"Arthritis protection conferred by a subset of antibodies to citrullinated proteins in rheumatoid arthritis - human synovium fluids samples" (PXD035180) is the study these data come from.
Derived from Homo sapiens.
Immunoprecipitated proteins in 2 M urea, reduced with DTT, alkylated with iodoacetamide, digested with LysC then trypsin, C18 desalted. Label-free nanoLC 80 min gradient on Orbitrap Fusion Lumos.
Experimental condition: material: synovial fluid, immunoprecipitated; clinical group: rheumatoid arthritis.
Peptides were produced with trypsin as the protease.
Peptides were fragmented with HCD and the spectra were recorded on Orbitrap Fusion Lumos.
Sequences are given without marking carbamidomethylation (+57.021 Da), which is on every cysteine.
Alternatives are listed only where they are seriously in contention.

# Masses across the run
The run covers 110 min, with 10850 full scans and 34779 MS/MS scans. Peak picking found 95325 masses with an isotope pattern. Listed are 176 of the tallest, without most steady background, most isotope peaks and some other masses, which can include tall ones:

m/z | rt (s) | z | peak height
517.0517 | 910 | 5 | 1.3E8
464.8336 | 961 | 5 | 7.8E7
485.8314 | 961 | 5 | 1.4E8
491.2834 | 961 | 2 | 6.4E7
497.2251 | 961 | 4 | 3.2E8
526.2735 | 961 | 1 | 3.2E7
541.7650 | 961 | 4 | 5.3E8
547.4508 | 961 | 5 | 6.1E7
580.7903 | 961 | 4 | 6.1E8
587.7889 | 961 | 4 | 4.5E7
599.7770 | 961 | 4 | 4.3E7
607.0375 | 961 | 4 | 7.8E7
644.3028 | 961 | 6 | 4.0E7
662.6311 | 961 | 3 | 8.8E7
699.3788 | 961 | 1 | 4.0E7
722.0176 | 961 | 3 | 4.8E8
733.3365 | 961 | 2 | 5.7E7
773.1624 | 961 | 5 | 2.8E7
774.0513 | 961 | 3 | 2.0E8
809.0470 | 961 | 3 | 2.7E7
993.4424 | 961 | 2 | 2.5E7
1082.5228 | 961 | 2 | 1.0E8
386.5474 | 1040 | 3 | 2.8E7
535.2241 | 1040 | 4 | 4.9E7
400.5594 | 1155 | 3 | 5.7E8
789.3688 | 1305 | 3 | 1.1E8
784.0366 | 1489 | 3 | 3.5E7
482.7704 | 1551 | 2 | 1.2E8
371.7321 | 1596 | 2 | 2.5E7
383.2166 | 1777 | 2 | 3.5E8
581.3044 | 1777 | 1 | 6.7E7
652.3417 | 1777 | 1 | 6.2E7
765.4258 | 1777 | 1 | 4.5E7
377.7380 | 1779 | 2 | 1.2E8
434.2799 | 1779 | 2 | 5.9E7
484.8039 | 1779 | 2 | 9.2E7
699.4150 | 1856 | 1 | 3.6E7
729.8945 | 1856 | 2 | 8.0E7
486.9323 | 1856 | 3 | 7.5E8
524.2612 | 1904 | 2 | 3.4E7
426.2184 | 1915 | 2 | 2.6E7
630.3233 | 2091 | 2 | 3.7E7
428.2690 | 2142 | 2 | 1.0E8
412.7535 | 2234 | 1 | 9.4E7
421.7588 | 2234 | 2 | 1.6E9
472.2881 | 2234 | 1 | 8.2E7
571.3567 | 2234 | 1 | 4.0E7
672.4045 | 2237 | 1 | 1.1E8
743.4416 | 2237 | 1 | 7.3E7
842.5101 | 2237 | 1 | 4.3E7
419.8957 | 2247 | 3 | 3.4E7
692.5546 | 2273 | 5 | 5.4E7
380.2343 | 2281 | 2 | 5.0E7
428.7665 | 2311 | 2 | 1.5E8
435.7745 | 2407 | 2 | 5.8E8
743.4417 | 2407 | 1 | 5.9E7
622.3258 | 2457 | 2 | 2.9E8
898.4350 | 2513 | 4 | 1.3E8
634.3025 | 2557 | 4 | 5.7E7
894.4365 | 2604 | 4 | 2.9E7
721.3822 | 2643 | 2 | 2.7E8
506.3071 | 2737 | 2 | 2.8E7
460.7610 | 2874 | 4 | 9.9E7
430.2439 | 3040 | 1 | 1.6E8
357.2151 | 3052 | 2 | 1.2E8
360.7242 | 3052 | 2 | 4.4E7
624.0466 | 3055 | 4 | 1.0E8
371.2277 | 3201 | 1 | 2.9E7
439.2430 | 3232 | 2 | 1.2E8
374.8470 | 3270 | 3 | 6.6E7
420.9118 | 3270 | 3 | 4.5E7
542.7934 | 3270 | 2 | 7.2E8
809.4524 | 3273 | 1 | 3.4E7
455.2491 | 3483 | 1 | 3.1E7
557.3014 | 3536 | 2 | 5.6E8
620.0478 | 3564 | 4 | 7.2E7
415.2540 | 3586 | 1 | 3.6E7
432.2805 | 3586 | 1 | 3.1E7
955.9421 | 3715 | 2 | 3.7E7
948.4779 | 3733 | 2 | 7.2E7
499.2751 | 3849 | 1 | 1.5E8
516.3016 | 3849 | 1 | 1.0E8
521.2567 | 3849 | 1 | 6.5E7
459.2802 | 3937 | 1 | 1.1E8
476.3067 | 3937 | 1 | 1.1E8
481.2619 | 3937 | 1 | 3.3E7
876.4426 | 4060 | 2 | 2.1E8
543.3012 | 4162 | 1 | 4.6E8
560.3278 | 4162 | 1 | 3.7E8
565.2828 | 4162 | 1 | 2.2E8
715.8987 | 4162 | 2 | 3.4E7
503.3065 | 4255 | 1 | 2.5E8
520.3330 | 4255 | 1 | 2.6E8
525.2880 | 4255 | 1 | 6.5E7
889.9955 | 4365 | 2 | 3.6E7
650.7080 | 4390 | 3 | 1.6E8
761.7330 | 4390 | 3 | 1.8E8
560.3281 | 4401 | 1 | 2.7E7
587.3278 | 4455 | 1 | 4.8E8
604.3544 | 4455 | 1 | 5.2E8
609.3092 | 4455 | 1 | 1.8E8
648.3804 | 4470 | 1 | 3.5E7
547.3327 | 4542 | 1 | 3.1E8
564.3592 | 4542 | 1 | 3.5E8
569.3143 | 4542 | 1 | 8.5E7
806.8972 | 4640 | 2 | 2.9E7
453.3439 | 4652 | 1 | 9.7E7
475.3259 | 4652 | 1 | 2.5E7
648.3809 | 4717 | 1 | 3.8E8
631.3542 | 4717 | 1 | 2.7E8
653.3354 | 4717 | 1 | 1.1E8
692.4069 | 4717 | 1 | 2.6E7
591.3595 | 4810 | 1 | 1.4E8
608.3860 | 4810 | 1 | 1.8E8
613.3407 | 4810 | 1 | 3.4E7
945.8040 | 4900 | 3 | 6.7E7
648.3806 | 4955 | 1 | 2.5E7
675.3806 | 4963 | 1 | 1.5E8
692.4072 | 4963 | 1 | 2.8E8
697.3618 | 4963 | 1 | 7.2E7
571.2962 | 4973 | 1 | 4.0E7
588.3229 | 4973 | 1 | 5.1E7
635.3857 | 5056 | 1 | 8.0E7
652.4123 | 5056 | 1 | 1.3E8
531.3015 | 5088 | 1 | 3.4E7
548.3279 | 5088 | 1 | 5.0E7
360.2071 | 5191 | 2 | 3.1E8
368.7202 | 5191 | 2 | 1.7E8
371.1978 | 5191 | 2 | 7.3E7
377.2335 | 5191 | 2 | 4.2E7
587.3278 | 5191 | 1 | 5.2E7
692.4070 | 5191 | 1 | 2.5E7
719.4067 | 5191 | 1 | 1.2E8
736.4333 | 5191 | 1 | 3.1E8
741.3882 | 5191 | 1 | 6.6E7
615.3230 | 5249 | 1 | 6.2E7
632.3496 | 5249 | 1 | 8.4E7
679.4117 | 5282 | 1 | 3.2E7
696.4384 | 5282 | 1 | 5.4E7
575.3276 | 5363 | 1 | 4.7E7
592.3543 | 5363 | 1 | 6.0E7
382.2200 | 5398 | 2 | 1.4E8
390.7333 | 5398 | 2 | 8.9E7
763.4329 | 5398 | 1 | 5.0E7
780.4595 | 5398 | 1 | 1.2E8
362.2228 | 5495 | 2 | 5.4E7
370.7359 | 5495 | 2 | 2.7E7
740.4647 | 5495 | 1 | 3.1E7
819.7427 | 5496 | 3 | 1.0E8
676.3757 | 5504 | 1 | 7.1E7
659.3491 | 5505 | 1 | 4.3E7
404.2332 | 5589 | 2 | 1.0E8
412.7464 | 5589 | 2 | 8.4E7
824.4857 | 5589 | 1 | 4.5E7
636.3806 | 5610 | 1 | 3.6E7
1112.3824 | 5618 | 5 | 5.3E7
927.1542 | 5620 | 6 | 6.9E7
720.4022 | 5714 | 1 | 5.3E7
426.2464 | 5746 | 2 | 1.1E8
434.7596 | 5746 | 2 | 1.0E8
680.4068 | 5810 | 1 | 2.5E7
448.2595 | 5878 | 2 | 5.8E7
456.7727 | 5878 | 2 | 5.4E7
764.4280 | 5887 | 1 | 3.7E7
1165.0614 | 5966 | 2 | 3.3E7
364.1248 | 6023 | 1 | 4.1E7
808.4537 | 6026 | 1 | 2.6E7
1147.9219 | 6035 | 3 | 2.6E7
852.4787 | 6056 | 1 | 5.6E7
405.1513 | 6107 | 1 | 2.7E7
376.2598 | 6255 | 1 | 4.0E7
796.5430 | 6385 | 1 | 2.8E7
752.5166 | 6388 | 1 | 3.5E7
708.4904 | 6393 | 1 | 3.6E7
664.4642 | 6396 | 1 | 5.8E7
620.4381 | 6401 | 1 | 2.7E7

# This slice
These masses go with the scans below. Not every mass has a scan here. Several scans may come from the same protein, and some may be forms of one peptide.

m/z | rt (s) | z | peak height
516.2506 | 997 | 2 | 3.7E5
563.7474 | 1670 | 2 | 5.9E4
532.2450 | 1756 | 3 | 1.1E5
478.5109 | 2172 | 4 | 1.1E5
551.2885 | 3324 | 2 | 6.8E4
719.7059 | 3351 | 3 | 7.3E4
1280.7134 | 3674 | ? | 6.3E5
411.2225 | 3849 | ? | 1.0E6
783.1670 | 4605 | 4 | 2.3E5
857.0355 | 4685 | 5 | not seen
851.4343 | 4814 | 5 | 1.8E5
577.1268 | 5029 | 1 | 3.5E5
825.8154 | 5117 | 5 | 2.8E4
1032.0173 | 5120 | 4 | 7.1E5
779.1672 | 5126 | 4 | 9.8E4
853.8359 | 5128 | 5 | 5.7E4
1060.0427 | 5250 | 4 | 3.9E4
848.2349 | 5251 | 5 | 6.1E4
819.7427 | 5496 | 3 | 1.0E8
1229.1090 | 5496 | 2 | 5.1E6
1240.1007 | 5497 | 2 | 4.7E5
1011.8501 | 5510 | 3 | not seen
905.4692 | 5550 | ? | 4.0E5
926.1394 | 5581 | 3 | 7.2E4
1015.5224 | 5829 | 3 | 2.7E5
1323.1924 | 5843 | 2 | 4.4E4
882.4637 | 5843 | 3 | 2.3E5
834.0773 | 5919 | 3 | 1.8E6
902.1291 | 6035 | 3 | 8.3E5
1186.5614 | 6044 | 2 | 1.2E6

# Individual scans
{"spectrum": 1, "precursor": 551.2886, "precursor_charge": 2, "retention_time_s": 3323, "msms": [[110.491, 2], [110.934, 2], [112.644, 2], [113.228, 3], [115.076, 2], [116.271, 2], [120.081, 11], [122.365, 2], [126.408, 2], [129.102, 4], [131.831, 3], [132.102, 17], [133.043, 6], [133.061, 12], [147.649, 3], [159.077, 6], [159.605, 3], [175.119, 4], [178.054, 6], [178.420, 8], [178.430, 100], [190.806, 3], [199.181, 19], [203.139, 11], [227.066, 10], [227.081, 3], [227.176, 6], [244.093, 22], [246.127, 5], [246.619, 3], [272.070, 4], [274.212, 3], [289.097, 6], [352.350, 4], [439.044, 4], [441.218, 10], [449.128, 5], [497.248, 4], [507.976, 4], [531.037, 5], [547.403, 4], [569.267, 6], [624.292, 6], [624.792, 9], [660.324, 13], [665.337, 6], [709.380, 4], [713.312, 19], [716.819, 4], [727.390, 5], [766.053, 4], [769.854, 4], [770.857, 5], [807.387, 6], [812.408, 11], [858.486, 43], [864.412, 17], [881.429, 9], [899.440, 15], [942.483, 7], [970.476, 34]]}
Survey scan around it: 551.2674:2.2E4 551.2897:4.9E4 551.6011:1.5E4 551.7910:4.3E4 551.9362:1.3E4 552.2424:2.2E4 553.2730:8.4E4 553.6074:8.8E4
Candidates:
  DQPRPAFSAI 0.99
Peaks accounted for: imm F = 120.081 | y1 = 132.102 | y2 = 203.139 | b2-NH3 = 227.066 | b2 = 244.093 | b8-H2O++ = 441.218 | b4 = 497.248 | b6 = 665.337 | b7 = 812.408 | y8 = 858.486 | b8-H2O = 881.429 | b8 = 899.440 | a9 = 942.483 | b9 = 970.476

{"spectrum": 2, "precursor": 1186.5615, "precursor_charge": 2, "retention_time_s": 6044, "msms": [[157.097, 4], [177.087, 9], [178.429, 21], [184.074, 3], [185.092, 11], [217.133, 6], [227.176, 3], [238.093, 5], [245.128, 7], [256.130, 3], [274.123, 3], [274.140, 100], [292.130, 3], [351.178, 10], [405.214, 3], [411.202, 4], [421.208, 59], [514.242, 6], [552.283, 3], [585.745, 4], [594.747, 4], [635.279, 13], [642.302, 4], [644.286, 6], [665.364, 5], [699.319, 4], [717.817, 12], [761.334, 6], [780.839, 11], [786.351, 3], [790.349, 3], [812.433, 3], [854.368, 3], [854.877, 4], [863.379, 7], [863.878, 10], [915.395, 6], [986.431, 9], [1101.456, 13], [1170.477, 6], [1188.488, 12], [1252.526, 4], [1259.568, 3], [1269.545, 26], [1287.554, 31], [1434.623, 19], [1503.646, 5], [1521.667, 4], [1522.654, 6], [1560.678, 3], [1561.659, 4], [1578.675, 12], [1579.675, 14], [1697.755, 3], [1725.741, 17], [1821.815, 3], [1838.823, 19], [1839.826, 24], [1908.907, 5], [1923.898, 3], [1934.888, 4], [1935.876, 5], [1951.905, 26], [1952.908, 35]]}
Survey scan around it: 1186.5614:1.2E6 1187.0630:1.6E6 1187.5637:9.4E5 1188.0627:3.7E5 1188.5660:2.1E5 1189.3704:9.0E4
Candidates: no peptide assigned

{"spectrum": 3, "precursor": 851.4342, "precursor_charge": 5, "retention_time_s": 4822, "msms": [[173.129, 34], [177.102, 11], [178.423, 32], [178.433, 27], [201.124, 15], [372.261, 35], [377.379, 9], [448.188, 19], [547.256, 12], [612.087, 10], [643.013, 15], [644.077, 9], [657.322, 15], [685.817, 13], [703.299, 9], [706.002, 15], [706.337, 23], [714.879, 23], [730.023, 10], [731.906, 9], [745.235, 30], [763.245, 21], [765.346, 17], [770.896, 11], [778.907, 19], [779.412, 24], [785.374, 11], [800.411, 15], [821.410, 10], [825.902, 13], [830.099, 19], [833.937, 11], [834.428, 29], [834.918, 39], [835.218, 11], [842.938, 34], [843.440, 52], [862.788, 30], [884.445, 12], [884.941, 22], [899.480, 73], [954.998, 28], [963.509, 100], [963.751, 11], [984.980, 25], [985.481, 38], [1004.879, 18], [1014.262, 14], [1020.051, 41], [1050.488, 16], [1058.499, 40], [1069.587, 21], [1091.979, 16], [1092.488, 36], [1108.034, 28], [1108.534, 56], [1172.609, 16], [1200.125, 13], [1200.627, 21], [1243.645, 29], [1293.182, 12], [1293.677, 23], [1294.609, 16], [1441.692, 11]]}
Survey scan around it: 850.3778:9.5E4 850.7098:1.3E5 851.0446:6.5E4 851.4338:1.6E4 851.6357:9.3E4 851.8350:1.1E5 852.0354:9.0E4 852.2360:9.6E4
Candidates:
  SLGFCDTTNKGLFQVVSGGM[+15.9949]VLQLQQGDQVWVEKDPKK 0.90
Peaks accounted for: a2 = 173.129 | b2 = 201.124 | y3 = 372.261 | y12++ = 714.879 | y13++ = 778.907 | y13++ isotope = 779.412 | b14++ = 785.374 | b15-H2O++ = 825.902 | y14-H2O++ = 833.937 | y14-NH3++ = 834.428 | y14++ = 842.938 | y14++ isotope = 843.440 | b16++ = 884.445 | b16++ isotope = 884.941 | y15++ = 899.480 | y16-NH3++ = 954.998 | y16++ = 963.509 | b19++ = 984.980 | b19++ isotope = 985.481 | y17++ = 1020.051 | b20++ = 1058.499 | y18++ = 1069.587 | b21++ = 1108.034 | b21++ isotope = 1108.534 | y21++ = 1200.125 | y21++ isotope = 1200.627 | y22++ = 1243.645 | y23++ = 1293.182 | y23++ isotope = 1293.677 | b12 = 1294.609 | b13 = 1441.692

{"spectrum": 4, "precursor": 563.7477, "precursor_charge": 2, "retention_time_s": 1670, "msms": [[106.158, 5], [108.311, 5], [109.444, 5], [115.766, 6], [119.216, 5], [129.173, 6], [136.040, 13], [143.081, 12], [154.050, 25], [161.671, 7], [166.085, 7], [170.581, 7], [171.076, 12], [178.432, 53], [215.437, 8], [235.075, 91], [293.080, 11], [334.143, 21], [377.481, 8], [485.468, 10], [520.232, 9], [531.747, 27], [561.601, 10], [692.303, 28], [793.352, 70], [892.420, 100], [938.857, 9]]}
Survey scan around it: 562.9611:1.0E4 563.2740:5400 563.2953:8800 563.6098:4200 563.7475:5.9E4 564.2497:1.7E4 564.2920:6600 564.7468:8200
Candidates:
  SM[+15.9949]VTEDLCR 0.99
Peaks accounted for: b2-CH4SO = 171.076 | b2 = 235.075 | b3 = 334.143 | y8++ = 520.232 | precursor-CH4SO++ = 531.747 | y5 = 692.303 | y6 = 793.352 | y7 = 892.420

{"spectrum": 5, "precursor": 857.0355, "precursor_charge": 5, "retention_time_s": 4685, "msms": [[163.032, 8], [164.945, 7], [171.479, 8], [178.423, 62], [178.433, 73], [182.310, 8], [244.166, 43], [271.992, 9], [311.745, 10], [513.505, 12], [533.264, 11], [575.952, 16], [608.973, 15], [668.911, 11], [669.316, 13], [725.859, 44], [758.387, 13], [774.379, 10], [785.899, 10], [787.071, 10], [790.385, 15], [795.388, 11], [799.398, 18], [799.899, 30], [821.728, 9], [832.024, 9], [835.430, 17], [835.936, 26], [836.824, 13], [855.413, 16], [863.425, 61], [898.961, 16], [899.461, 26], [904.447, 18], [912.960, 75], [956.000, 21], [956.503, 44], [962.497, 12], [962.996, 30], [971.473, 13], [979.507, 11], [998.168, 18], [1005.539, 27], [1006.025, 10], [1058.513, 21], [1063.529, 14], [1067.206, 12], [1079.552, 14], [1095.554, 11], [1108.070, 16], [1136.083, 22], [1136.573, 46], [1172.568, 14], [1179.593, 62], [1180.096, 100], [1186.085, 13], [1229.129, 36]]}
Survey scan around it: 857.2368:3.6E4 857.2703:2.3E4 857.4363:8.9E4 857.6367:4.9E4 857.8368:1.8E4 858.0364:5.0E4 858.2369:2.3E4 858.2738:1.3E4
Candidates:
  RSLGFCDTTNKGLFQVVSGGM[+15.9949]VLQLQQGDQVWVEKDPK 0.90
Peaks accounted for: y2 = 244.166 | b14+++ = 533.264 | b15+++ = 575.952 | b16+++ = 608.973 | b12++ = 669.316 | b13++ = 725.859 | b14-H2O++ = 790.385 | b14++ = 799.398 | b14++ isotope = 799.899 | y14++ = 835.430 | y14++ isotope = 835.936 | b15++ = 863.425 | y15++ = 899.461 | b16-NH3++ = 904.447 | b16++ = 912.960 | y16++ = 956.000 | y16++ isotope = 956.503 | b17++ = 962.497 | y17++ = 1005.539 | y20++ = 1136.083 | y21++ = 1179.593 | y21++ isotope = 1180.096 | b22++ = 1186.085 | y22++ = 1229.129

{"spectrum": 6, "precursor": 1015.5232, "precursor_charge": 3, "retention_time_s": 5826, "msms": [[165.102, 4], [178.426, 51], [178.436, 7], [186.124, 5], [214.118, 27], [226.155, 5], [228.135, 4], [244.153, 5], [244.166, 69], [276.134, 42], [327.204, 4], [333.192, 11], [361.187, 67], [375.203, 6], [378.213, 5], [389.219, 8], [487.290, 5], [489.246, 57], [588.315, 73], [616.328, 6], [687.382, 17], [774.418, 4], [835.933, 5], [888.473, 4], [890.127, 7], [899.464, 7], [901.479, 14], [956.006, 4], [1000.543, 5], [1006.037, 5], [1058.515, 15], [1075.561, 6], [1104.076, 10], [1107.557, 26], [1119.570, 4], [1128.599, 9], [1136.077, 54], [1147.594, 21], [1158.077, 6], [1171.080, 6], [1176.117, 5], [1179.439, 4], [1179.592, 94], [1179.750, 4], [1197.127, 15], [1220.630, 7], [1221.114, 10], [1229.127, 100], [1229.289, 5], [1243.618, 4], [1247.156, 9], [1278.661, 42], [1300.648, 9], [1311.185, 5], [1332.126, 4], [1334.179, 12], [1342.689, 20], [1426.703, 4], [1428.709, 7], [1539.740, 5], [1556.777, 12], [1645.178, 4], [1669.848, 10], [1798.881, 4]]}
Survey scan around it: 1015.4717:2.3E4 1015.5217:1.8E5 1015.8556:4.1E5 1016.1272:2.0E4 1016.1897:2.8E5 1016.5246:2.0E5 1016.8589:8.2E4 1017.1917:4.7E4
Against scan 5, the neutral mass is about 1236.59 Da lighter. Shared peaks include scan 5's y2, y15++, y16++, y20++, y21++ and y22++.
Candidates:
  [+43.0058]-GLFQVVSGGM[+15.9949]VLQLQQGDQVWVEKDPK 0.90
Peaks accounted for: a2 = 186.124 | b2 = 214.118 | y2-H2O = 226.155 | int. QV = 228.135 | y2 = 244.166 | int. FQ = 276.134 | int. QVV = 327.204 | a3 = 333.192 | b3 = 361.187 | int. FQV = 375.203 | int. LFQ = 389.219 | y4 = 487.290 | b4 = 489.246 | b5 = 588.315 | y5 = 616.328 | b6 = 687.382 | b7 = 774.418 | b9 = 888.473 | y15++ = 899.464 | y7 = 901.479 | y16++ = 956.006 | y8 = 1000.543 | y19-CH4SO++ = 1075.561 | y20-CH4SO++ = 1104.076 | y19++ = 1107.557 | y9 = 1128.599 | y20++ = 1136.077 | y21-CH4SO++ = 1147.594 | y21-NH3++ = 1171.080 | y21++ = 1179.592 | y22-CH4SO++ = 1197.127 | y22-NH3++ = 1220.630 | y22++ = 1229.127 | y10 = 1243.618 | y23++ = 1278.661 | y11 = 1300.648 | y24-NH3++ = 1334.179 | y24++ = 1342.689 | y12 = 1428.709 | y13-NH3 = 1539.740 | y13 = 1556.777 | y14 = 1669.848

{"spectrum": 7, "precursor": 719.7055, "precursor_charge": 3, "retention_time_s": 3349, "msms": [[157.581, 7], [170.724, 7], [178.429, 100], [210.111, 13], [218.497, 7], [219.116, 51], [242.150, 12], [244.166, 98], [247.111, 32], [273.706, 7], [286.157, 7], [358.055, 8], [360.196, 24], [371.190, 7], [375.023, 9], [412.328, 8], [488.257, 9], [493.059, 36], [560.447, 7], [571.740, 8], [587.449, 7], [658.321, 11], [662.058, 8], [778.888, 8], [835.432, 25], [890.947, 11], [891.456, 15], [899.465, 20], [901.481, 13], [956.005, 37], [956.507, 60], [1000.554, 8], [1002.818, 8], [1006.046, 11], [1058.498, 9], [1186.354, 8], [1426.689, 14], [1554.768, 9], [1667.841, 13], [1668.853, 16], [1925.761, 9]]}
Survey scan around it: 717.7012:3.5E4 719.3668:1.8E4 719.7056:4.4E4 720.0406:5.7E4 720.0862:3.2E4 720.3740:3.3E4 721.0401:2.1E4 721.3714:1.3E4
Compared with scan 5, this peptide measures about 2124.05 Da lighter. Shared peaks include that scan's y2, y14++, y15++ and y16++.
Candidates:
  M[+15.9949]VLQLQQGDQVWVEKDPK 0.90
Peaks accounted for: a2 = 219.116 | int. LQ = 242.150 | y2 = 244.166 | b2 = 247.111 | int. VW = 286.157 | b3 = 360.196 | b4 = 488.257 | y13++ = 778.888 | y14++ = 835.432 | b15-NH3++ = 891.456 | y15++ = 899.465 | y7 = 901.481 | y16++ = 956.005 | y16++ isotope = 956.507 | y8 = 1000.554

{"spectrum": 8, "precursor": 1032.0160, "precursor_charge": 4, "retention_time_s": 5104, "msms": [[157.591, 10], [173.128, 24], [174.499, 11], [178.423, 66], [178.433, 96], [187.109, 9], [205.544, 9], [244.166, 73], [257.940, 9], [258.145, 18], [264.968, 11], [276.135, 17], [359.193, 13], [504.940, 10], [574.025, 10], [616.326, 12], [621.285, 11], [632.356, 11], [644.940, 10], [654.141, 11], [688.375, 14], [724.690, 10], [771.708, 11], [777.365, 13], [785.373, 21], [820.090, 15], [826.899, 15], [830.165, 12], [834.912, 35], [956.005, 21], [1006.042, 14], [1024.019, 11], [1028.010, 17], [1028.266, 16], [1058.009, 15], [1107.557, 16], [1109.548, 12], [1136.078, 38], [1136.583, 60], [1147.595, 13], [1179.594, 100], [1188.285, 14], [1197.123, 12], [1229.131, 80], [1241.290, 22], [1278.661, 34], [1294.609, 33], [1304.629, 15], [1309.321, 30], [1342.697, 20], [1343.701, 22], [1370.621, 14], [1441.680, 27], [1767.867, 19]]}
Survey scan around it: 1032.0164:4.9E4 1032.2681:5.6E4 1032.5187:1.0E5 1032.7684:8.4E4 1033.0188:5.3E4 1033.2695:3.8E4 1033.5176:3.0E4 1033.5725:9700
Against scan 3, the neutral mass is about 128.10 Da lighter. The peaks in common include scan 3's b12, b13 and b14++. Shifted by that mass, divided by the ion's charge: that scan's y3 to 244.166 (y2 here), y17++ to 956.005 (y16++ here), y21++ to 1136.078 (y20++ here), y22++ to 1179.594 (y21++ here), y23++ to 1229.131 (y22++ here).
Candidates:
  SLGFCDTTNKGLFQVVSGGM[+15.9949]VLQLQQGDQVWVEKDPK 0.90
Peaks accounted for: a2 = 173.128 | int. VS = 187.109 | y2 = 244.166 | b3 = 258.145 | int. FQ = 276.135 | y3 = 359.193 | y5 = 616.326 | b14++ = 785.373 | b15++ = 834.912 | y16++ = 956.005 | y19++ = 1107.557 | y20++ = 1136.078 | y20++ isotope = 1136.583 | y21-CH4SO++ = 1147.595 | y21++ = 1179.594 | y22-CH4SO++ = 1197.123 | y22++ = 1229.131 | y23++ = 1278.661 | b12 = 1294.609 | y24++ = 1342.697 | b13 = 1441.680 | b16 = 1767.867

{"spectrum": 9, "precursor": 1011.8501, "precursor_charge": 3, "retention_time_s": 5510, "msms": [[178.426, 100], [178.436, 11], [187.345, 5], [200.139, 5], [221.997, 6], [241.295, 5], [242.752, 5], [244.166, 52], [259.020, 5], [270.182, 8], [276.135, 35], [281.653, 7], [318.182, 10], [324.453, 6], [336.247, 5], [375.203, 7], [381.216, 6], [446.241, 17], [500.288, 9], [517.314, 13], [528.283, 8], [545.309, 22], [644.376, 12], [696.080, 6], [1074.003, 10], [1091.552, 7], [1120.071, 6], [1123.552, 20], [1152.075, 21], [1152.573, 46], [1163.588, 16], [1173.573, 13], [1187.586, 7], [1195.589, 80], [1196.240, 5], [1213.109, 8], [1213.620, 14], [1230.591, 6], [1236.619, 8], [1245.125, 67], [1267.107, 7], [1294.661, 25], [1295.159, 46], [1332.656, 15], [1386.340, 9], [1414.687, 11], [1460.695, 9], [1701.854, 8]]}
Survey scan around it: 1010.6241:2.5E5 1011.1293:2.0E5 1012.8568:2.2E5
Candidates:
  GLFQVVSGGM[+15.9949]VLQLQQGDQVW[+31.9898]VEKDPK 0.35
  something unlisted 0.65
Peaks accounted for: y2 = 244.166 | int. FQ = 276.135 | b3 = 318.182 | int. FQV = 375.203 | b4 = 446.241 | a5 = 517.314 | b5-NH3 = 528.283 | b5 = 545.309 | b6 = 644.376 | b11 = 1091.552 | y20-CH4SO++ = 1120.071 | y19++ = 1123.552 | y20++ = 1152.075 | y20++ isotope = 1152.573 | y21-CH4SO++ = 1163.588 | y21++ = 1195.589 | y22-NH3++ = 1236.619 | y22++ = 1245.125 | y23++ = 1294.661 | y23++ isotope = 1295.159 | y11 = 1332.656 | y12 = 1460.695 | y14 = 1701.854

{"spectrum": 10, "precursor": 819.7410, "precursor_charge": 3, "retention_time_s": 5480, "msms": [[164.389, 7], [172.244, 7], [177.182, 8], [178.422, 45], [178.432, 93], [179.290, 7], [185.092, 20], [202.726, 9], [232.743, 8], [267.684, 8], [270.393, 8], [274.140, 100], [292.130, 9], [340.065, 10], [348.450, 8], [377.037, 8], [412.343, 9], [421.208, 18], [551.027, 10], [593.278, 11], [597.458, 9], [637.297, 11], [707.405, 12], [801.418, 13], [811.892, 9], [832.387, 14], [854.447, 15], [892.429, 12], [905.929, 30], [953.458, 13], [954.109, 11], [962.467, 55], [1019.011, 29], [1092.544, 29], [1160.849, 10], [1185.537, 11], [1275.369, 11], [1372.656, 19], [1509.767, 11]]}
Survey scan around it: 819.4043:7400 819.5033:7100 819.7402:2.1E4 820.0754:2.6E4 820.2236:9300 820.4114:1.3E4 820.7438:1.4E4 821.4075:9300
Candidates:
  KGHIYQGSEADSVFSGFLIFPSA 0.90
Peaks accounted for: int. PS = 185.092 | y3 = 274.140 | int. YQ = 292.130 | y4 = 421.208 | b12++ = 637.297 | b16++ = 832.387 | b17++ = 905.929 | b18-H2O++ = 953.458 | b18++ = 962.467 | b19++ = 1019.011 | b20++ = 1092.544 | b13 = 1372.656

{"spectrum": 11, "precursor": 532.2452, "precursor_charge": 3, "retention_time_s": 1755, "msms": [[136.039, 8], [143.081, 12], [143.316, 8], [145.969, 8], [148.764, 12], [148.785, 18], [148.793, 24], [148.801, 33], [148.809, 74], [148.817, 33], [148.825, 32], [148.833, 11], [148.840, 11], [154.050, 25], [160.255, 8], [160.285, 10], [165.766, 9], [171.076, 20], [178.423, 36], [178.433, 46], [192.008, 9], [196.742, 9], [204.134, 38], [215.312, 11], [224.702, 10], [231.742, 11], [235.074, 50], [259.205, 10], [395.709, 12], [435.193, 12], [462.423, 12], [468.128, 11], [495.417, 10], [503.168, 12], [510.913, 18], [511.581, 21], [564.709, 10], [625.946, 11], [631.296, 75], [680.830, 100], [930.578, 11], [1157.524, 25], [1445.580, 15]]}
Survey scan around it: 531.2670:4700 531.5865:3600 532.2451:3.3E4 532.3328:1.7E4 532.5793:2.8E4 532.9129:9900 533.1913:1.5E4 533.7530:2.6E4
Candidates:
  SM[+15.9949]VTEDLCRAPDGK 0.70
  something unlisted 0.30
Peaks accounted for: b2-CH4SO = 171.076 | y2 = 204.134 | b2 = 235.074 | b4 = 435.193 | precursor-CH4SO+++ = 510.913 | y11++ = 631.296 | y12++ = 680.830

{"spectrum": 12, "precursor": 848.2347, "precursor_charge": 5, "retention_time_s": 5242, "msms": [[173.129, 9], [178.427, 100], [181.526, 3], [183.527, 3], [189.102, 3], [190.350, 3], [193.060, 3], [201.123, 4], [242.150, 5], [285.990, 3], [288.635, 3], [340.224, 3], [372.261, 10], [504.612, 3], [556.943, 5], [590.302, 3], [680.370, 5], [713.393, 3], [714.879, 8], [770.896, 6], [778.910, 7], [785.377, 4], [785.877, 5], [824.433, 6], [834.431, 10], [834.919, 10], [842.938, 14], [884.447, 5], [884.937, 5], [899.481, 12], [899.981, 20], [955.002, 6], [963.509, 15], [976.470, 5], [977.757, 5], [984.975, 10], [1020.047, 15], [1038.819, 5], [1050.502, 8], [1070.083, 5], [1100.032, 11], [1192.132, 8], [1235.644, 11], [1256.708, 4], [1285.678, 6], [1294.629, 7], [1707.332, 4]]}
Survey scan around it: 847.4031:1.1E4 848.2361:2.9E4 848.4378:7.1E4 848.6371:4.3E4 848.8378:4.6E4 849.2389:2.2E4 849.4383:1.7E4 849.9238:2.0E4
Compared with scan 3, this peptide measures about 16.00 Da lighter. Recurring here: that scan's b19++, y3, y12++, y13++, y14++, y15++, y16++ and y17++. Moved by the same mass, divided by the ion's charge: that scan's b20++ to 1050.502, b21++ to 1100.032, y21++ to 1192.132, y22++ to 1235.644.
Candidates:
  SLGFCDTTNKGLFQVVSGGMVLQLQQGDQVWVEKDPKK 0.90
Peaks accounted for: a2 = 173.129 | b2 = 201.123 | int. LQ = 242.150 | y3 = 372.261 | y17+++ = 680.370 | y18+++ = 713.393 | y12++ = 714.879 | y13++ = 778.910 | b14++ = 785.377 | b14++ isotope = 785.877 | y14-NH3++ = 834.431 | b15++ = 834.919 | y14++ = 842.938 | b16++ = 884.447 | y15++ = 899.481 | y15++ isotope = 899.981 | y16-NH3++ = 955.002 | y16++ = 963.509 | b19-NH3++ = 976.470 | b19++ = 984.975 | y17++ = 1020.047 | b20++ = 1050.502 | b21++ = 1100.032 | y21++ = 1192.132 | y22++ = 1235.644 | y10 = 1256.708 | b12 = 1294.629

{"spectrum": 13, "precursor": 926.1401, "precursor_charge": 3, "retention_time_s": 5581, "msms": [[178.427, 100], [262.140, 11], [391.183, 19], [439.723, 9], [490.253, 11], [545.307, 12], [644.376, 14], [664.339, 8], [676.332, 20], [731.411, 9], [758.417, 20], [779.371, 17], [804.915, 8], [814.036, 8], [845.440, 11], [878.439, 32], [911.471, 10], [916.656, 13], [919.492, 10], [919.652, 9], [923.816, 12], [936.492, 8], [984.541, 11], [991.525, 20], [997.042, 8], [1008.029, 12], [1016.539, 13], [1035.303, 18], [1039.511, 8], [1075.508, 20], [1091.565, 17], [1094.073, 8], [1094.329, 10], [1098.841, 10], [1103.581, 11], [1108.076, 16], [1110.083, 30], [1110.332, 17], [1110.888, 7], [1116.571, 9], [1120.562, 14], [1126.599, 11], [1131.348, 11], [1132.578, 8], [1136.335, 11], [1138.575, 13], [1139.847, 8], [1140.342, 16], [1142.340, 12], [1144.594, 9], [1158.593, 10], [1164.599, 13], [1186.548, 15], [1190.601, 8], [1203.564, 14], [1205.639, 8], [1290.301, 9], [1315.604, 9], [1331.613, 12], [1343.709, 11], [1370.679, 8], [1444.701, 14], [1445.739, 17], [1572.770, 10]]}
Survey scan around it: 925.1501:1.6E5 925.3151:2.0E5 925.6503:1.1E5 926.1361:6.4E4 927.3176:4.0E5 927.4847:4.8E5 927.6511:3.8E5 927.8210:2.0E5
Candidates:
  GLFQVVSGGM[+15.9949]VLQLQQGDQVWVEKD 0.99
Peaks accounted for: y2 = 262.140 | y3 = 391.183 | y4 = 490.253 | b5 = 545.307 | b6 = 644.376 | y5 = 676.332 | b7 = 731.411 | b9 = 845.440 | y9 = 1075.508 | b11 = 1091.565 | y20++ = 1116.571 | y10-NH3 = 1186.548 | y10 = 1203.564 | y11 = 1331.613 | y12 = 1444.701 | y13 = 1572.770

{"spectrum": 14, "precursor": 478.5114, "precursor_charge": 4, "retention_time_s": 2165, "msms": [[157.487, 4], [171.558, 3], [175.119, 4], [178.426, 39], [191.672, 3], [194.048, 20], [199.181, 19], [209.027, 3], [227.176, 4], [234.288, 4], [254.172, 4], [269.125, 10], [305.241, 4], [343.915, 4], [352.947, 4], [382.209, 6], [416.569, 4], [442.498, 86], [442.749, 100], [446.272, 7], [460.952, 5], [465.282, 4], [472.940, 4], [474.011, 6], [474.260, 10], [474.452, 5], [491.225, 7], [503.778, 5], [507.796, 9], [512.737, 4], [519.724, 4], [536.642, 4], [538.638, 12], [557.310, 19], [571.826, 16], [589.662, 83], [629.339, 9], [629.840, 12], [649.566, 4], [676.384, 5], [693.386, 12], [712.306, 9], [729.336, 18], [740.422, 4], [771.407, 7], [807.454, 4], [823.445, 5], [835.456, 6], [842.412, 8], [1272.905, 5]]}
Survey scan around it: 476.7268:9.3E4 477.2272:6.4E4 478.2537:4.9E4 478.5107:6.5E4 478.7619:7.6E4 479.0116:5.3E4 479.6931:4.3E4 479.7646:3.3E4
Candidates:
  GSPGNIKDQPRPAFSAIR 0.90
Peaks accounted for: y1 = 175.119 | int. PGN = 269.125 | int. PGNI = 382.209 | y16++++ = 442.498 | y16++++ isotope = 442.749 | y4 = 446.272 | precursor-H2O++++ = 474.011 | precursor-H2O++++ isotope = 474.260 | y9++ = 507.796 | y15+++ = 557.310 | y10++ = 571.826 | y16+++ = 589.662 | y11++ = 629.339 | y11++ isotope = 629.840 | y12++ = 693.386 | y15++ = 835.456

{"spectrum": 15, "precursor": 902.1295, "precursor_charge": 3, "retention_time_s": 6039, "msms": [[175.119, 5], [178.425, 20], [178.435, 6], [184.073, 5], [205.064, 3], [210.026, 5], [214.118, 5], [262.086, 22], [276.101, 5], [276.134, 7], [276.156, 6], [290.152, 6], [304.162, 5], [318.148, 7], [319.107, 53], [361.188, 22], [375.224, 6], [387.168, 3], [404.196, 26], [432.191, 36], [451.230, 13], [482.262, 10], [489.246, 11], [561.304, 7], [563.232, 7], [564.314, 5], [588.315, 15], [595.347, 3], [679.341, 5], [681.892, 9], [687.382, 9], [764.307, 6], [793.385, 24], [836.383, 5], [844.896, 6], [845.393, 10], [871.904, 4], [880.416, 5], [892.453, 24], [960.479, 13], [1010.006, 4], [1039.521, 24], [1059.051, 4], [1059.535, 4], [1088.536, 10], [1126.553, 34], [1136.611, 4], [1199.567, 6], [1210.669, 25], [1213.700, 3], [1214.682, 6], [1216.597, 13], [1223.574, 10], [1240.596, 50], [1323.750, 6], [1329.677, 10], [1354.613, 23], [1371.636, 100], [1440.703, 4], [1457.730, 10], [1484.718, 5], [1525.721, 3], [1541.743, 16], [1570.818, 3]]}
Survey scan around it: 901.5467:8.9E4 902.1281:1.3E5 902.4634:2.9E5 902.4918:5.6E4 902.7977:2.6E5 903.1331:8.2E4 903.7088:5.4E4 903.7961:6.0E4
Compared with scan 6, the neutral mass is about 340.18 Da lighter. The peaks in common include that scan's b2, b3, b4, b5 and b6. Shifted by that mass: scan 6's y7 to 561.304 (y4 here), y11 to 960.479 (y8 here), y12 to 1088.536 (y9 here), y13 to 1216.597 (y10 here), y14 to 1329.677 (y11 here).
Candidates:
  [+43.0058]-GLFQVVSGGM[+15.9949]VLQLQQGDQVWVEK 0.90
Peaks accounted for: b2 = 214.118 | y2 = 276.156 | b3 = 361.188 | y3 = 375.224 | b4 = 489.246 | y4 = 561.304 | b5 = 588.315 | b6 = 687.382 | y8 = 960.479 | y19++ = 1059.051 | y9 = 1088.536 | y10-NH3 = 1199.567 | y10 = 1216.597 | y11 = 1329.677 | y12-NH3 = 1440.703 | y12 = 1457.730 | y13 = 1570.818

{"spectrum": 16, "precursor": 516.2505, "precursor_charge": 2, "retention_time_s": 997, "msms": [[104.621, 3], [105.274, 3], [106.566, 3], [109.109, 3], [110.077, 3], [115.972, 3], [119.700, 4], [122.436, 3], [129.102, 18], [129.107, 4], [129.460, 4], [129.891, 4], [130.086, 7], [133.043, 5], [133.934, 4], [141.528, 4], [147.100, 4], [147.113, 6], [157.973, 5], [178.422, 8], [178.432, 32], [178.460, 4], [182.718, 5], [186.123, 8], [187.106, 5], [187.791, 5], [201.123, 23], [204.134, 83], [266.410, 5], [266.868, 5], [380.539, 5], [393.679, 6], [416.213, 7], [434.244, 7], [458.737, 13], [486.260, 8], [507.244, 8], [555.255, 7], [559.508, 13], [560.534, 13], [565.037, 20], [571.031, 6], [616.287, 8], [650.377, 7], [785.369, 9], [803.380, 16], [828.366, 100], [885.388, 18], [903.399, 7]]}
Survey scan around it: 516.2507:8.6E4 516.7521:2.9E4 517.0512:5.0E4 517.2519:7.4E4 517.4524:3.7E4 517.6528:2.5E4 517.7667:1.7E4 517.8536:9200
Candidates:
  DLCRAPDGK 0.99
Peaks accounted for: y1-H2O = 129.102 | y1-NH3 = 130.086 | imm C(cam) = 133.043 | y1 = 147.113 | y2-H2O = 186.123 | y2-NH3 = 187.106 | a2 = 201.123 | y2 = 204.134 | y7-NH3++ = 393.679 | y4 = 416.213 | y8++ = 458.737 | precursor-H2O++ = 507.244 | b5 = 616.287 | y7-H2O = 785.369 | y7 = 803.380 | b7 = 828.366 | b8 = 885.388

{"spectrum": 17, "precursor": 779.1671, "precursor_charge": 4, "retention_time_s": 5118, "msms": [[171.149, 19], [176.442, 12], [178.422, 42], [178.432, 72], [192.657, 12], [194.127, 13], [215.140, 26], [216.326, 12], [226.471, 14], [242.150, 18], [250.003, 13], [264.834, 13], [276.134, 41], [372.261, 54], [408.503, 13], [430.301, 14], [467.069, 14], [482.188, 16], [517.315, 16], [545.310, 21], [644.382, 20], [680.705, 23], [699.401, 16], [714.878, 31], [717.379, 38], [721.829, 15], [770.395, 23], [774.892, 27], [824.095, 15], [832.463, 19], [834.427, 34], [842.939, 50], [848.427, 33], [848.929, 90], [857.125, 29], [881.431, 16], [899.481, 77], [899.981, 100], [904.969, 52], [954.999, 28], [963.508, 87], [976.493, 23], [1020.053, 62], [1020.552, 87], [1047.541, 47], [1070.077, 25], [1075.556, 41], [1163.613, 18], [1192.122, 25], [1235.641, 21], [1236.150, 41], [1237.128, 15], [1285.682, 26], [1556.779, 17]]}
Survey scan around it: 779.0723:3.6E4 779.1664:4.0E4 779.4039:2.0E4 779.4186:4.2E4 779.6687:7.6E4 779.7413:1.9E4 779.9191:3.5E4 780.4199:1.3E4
Against scan 12, the neutral mass is about 1123.50 Da lighter. The peaks in common include scan 12's y3, y12++, y14++, y15++, y16++, y17++, y21++ and y22++.
Candidates:
  GLFQVVSGGMVLQLQQGDQVWVEKDPKK 0.90
Peaks accounted for: y3 = 372.261 | a5 = 517.315 | b5 = 545.310 | b6 = 644.382 | y12++ = 714.878 | y13-NH3++ = 770.395 | y22+++ = 824.095 | y14-NH3++ = 834.427 | y14++ = 842.939 | y23+++ = 857.125 | y15++ = 899.481 | y15++ isotope = 899.981 | y16-NH3++ = 954.999 | y16++ = 963.508 | b10 = 976.493 | y17++ = 1020.053 | y17++ isotope = 1020.552 | b11 = 1075.556 | y20++ = 1163.613 | y21++ = 1192.122 | y22++ = 1235.641 | y22++ isotope = 1236.150

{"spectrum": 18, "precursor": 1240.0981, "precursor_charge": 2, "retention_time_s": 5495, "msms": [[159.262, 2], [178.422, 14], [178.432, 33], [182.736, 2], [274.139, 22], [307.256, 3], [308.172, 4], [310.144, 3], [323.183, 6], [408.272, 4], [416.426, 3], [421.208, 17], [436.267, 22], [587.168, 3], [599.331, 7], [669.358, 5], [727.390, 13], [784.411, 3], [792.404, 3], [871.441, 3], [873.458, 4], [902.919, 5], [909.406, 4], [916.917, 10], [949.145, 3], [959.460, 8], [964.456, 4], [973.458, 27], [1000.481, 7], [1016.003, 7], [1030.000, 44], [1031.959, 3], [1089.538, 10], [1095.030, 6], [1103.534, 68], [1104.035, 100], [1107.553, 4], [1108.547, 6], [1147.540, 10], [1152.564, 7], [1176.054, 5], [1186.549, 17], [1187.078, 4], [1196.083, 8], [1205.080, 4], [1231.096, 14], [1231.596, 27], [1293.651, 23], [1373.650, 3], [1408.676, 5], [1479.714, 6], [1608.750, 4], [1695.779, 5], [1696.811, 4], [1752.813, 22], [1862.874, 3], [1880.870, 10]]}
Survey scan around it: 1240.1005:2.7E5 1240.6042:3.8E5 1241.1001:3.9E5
Candidates: none found

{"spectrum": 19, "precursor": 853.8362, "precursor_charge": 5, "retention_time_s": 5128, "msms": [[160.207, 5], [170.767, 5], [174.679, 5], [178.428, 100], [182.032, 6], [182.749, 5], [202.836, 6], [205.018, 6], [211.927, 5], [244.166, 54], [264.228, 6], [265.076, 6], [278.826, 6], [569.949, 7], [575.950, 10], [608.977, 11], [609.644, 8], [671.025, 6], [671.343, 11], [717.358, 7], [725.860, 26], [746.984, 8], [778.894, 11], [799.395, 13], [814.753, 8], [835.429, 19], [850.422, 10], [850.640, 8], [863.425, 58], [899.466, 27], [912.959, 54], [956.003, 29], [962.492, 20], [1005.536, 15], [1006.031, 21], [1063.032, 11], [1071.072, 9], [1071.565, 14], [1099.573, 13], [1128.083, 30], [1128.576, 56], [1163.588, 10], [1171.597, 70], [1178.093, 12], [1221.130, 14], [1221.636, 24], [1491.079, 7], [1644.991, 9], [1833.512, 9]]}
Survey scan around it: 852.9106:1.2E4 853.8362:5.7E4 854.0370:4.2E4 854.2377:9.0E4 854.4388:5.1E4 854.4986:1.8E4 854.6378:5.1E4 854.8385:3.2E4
Compared with scan 5, this peptide measures about 16.00 Da lighter. The peaks in common include scan 5's b16++, b16+++, b17++, y2, y14++, y15++, y16++ and y17++. Shifted by that mass, divided by the ion's charge: that scan's b22++ to 1178.093, y20++ to 1128.083, y21++ to 1171.597, y22++ to 1221.130.
Candidates:
  RSLGFCDTTNKGLFQVVSGGMVLQLQQGDQVWVEKDPK 0.90
Peaks accounted for: y2 = 244.166 | b15+++ = 575.950 | b16+++ = 608.977 | b13++ = 725.860 | y13++ = 778.894 | b14++ = 799.395 | y14++ = 835.429 | precursor-NH3^5 = 850.422 | b15++ = 863.425 | y15++ = 899.466 | b16++ = 912.959 | y16++ = 956.003 | b17++ = 962.492 | y17++ = 1005.536 | y17++ isotope = 1006.031 | b20++ = 1063.032 | y18++ = 1071.072 | y18++ isotope = 1071.565 | y19++ = 1099.573 | y20++ = 1128.083 | y20++ isotope = 1128.576 | y21++ = 1171.597 | b22++ = 1178.093 | y22++ = 1221.130 | y22++ isotope = 1221.636

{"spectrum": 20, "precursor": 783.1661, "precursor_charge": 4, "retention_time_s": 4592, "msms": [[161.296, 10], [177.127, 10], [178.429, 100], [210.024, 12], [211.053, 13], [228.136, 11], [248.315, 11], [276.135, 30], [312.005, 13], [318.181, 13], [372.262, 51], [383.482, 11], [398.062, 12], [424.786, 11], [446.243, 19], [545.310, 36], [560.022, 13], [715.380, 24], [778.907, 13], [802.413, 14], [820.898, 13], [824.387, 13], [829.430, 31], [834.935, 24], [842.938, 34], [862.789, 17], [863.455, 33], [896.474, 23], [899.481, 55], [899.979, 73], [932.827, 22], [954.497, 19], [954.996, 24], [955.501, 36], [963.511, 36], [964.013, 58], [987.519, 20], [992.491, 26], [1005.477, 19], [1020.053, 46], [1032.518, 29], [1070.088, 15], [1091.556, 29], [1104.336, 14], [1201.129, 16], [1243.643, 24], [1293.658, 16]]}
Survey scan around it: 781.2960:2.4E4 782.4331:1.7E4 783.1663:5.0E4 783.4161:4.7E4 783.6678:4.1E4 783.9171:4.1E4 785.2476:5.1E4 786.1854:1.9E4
Compared with scan 17, the neutral mass is about 16.00 Da heavier. The peaks in common include scan 17's b5, y3, y14++, y15++, y16++ and y17++. Shifted by that mass, divided by the ion's charge: scan 17's b10 to 992.491, b11 to 1091.556, y22++ to 1243.643, y22+++ to 829.430.
Candidates:
  GLFQVVSGGM[+15.9949]VLQLQQGDQVWVEKDPKK 0.90
Peaks accounted for: b3 = 318.181 | y3 = 372.262 | b4 = 446.243 | b5 = 545.310 | y13++ = 778.907 | y22+++ = 829.430 | y14++ = 842.938 | y15++ = 899.481 | y15++ isotope = 899.979 | y16-H2O++ = 954.497 | y16-NH3++ = 954.996 | y16-NH3++ isotope = 955.501 | y16++ = 963.511 | y16++ isotope = 964.013 | b10 = 992.491 | y17++ = 1020.053 | b11 = 1091.556 | y22++ = 1243.643

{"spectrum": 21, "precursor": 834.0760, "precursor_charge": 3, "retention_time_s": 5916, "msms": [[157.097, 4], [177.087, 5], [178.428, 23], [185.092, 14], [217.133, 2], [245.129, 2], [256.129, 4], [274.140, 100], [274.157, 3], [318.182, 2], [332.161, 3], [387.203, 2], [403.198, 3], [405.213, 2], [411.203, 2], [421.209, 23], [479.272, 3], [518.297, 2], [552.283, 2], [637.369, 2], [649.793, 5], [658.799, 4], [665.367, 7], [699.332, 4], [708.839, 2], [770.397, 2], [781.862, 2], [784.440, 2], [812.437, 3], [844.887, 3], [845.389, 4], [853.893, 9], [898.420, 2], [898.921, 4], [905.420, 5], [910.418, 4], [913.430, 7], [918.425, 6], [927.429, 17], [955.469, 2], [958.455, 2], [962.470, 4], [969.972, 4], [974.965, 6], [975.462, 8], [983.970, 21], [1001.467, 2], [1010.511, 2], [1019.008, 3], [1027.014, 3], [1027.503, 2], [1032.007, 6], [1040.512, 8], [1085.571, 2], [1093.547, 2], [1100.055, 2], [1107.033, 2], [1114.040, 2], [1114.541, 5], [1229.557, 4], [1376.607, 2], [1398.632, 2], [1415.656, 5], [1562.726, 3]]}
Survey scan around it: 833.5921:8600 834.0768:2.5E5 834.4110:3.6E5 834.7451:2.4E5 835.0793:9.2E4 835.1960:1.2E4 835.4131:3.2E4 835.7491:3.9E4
Relative to scan 10, this peptide measures about 43.01 Da heavier. Shared peaks include that scan's y3 and y4. Shifted by that mass, divided by the ion's charge: scan 10's b12++ to 658.799, b13 to 1415.656, b16++ to 853.893, b17++ to 927.429, b18++ to 983.970.
Candidates:
  [+43.0058]-KGHIYQGSEADSVFSGFLIFPSA 0.50
  something unlisted 0.50
Peaks accounted for: int. PS-CO = 157.097 | y2 = 177.087 | int. PS = 185.092 | int. FP-CO = 217.133 | int. FP = 245.129 | y3-H2O = 256.129 | y3 = 274.140 | int. GFL = 318.182 | int. FPS = 332.161 | y4-H2O = 403.198 | int. IYQ = 405.213 | y4 = 421.209 | b4 = 479.272 | b12-H2O++ = 649.793 | b12++ = 658.799 | b13-H2O++ = 699.332 | b6 = 770.397 | b14++ = 781.862 | b16-H2O++ = 844.887 | b16-H2O++ isotope = 845.389 | b16++ = 853.893 | b17-H2O++ = 918.425 | b17++ = 927.429 | b18-H2O++ = 974.965 | b18-NH3++ = 975.462 | b18++ = 983.970 | b19-NH3++ = 1032.007 | b19++ = 1040.512 | y10 = 1085.571 | b20++ = 1114.040 | b20++ isotope = 1114.541 | b11 = 1229.557 | b13-NH3 = 1398.632 | b13 = 1415.656 | b14 = 1562.726

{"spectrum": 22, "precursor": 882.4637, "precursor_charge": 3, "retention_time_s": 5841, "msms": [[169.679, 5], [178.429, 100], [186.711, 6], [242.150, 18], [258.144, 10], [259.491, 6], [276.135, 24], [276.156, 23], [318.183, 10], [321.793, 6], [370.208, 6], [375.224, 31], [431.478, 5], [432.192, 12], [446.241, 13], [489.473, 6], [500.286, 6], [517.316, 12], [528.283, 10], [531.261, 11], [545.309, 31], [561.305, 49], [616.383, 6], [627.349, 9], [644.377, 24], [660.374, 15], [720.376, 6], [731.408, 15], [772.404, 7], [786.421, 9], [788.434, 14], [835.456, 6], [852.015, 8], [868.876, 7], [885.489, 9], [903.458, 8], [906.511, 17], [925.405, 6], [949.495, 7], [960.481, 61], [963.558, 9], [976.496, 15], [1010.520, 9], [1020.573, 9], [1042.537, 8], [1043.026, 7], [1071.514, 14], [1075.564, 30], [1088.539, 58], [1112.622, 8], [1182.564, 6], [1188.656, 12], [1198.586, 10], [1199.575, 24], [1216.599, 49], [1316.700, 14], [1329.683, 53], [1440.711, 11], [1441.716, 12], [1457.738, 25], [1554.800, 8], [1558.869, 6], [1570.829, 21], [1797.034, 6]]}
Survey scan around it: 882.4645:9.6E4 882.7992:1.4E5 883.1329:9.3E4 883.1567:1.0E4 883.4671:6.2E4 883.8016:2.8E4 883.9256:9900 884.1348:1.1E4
Against scan 17, the neutral mass is about 468.27 Da lighter. The peaks in common include scan 17's b5, b6, b10 and b11.
Candidates:
  GLFQVVSGGMVLQLQQGDQVWVEK 0.99
Peaks accounted for: int. LQ = 242.150 | y2-H2O = 258.144 | int. FQ = 276.135 | y2 = 276.156 | b3 = 318.183 | int. QLQ = 370.208 | y3 = 375.224 | b4 = 446.241 | a5 = 517.316 | b5-NH3 = 528.283 | b5 = 545.309 | y4 = 561.305 | a6 = 616.383 | b6-NH3 = 627.349 | b6 = 644.377 | y5 = 660.374 | y12-H2O++ = 720.376 | b7 = 731.408 | b8 = 788.434 | y14++ = 835.456 | y7 = 903.458 | y8 = 960.481 | b10 = 976.496 | y19-NH3++ = 1042.537 | y9-NH3 = 1071.514 | b11 = 1075.564 | y9 = 1088.539 | b12 = 1188.656 | y10-H2O = 1198.586 | y10-NH3 = 1199.575 | y10 = 1216.599 | b13 = 1316.700 | y11 = 1329.683 | y12-NH3 = 1440.711 | y12-NH3 isotope = 1441.716 | y12 = 1457.738 | y13 = 1570.829

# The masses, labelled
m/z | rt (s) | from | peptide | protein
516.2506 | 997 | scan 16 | DLCRAPDGK | C1QA
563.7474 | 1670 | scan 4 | SM[+15.9949]VTEDLCR | C1QA
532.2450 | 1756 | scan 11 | SM[+15.9949]VTEDLCRAPDGK (uncertain) | C1QA, if the peptide is right
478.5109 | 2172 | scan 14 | GSPGNIKDQPRPAFSAIR | C1QA
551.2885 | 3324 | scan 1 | DQPRPAFSAI | C1QA
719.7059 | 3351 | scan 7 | M[+15.9949]VLQLQQGDQVWVEKDPK | C1QA
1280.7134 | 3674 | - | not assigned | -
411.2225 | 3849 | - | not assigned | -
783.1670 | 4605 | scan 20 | GLFQVVSGGM[+15.9949]VLQLQQGDQVWVEKDPKK | C1QA
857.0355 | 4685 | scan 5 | RSLGFCDTTNKGLFQVVSGGM[+15.9949]VLQLQQGDQVWVEKDPK | C1QA
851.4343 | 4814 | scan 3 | SLGFCDTTNKGLFQVVSGGM[+15.9949]VLQLQQGDQVWVEKDPKK | C1QA
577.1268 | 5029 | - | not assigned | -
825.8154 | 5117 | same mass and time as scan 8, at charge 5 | SLGFCDTTNKGLFQVVSGGM[+15.9949]VLQLQQGDQVWVEKDPK | C1QA
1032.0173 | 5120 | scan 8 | SLGFCDTTNKGLFQVVSGGM[+15.9949]VLQLQQGDQVWVEKDPK | C1QA
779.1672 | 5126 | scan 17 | GLFQVVSGGMVLQLQQGDQVWVEKDPKK | C1QA
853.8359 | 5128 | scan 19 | RSLGFCDTTNKGLFQVVSGGMVLQLQQGDQVWVEKDPK | C1QA
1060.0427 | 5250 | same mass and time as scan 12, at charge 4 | SLGFCDTTNKGLFQVVSGGMVLQLQQGDQVWVEKDPKK | C1QA
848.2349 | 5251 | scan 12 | SLGFCDTTNKGLFQVVSGGMVLQLQQGDQVWVEKDPKK | C1QA
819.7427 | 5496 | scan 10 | KGHIYQGSEADSVFSGFLIFPSA | C1QA
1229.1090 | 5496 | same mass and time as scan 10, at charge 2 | KGHIYQGSEADSVFSGFLIFPSA | C1QA
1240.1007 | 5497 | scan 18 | not assigned | -
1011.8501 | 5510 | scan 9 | GLFQVVSGGM[+15.9949]VLQLQQGDQVW[+31.9898]VEKDPK (only a guess) | C1QA, if the peptide is right
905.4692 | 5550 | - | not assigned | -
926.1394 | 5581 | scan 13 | GLFQVVSGGM[+15.9949]VLQLQQGDQVWVEKD | C1QA
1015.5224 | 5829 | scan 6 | [+43.0058]-GLFQVVSGGM[+15.9949]VLQLQQGDQVWVEKDPK | C1QA
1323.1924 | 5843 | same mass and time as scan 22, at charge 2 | GLFQVVSGGMVLQLQQGDQVWVEK | C1QA
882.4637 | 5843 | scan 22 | GLFQVVSGGMVLQLQQGDQVWVEK | C1QA
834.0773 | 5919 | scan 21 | [+43.0058]-KGHIYQGSEADSVFSGFLIFPSA (uncertain) | C1QA, if the peptide is right
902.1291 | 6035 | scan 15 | [+43.0058]-GLFQVVSGGM[+15.9949]VLQLQQGDQVWVEK | C1QA
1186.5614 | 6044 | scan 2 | not assigned | -

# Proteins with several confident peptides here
- Scans 1, 3, 4, 5, 6, 7, 8, 10, 12, 13, 14, 15, 16, 17, 19, 20 and 22: 13 peptides of Complement C1q subcomponent subunit A (C1QA, P02745). These scans cover residues 19-32, 104-121 and 185-245 of its 245 residues. Scans 9, 11 and 21 may belong here too.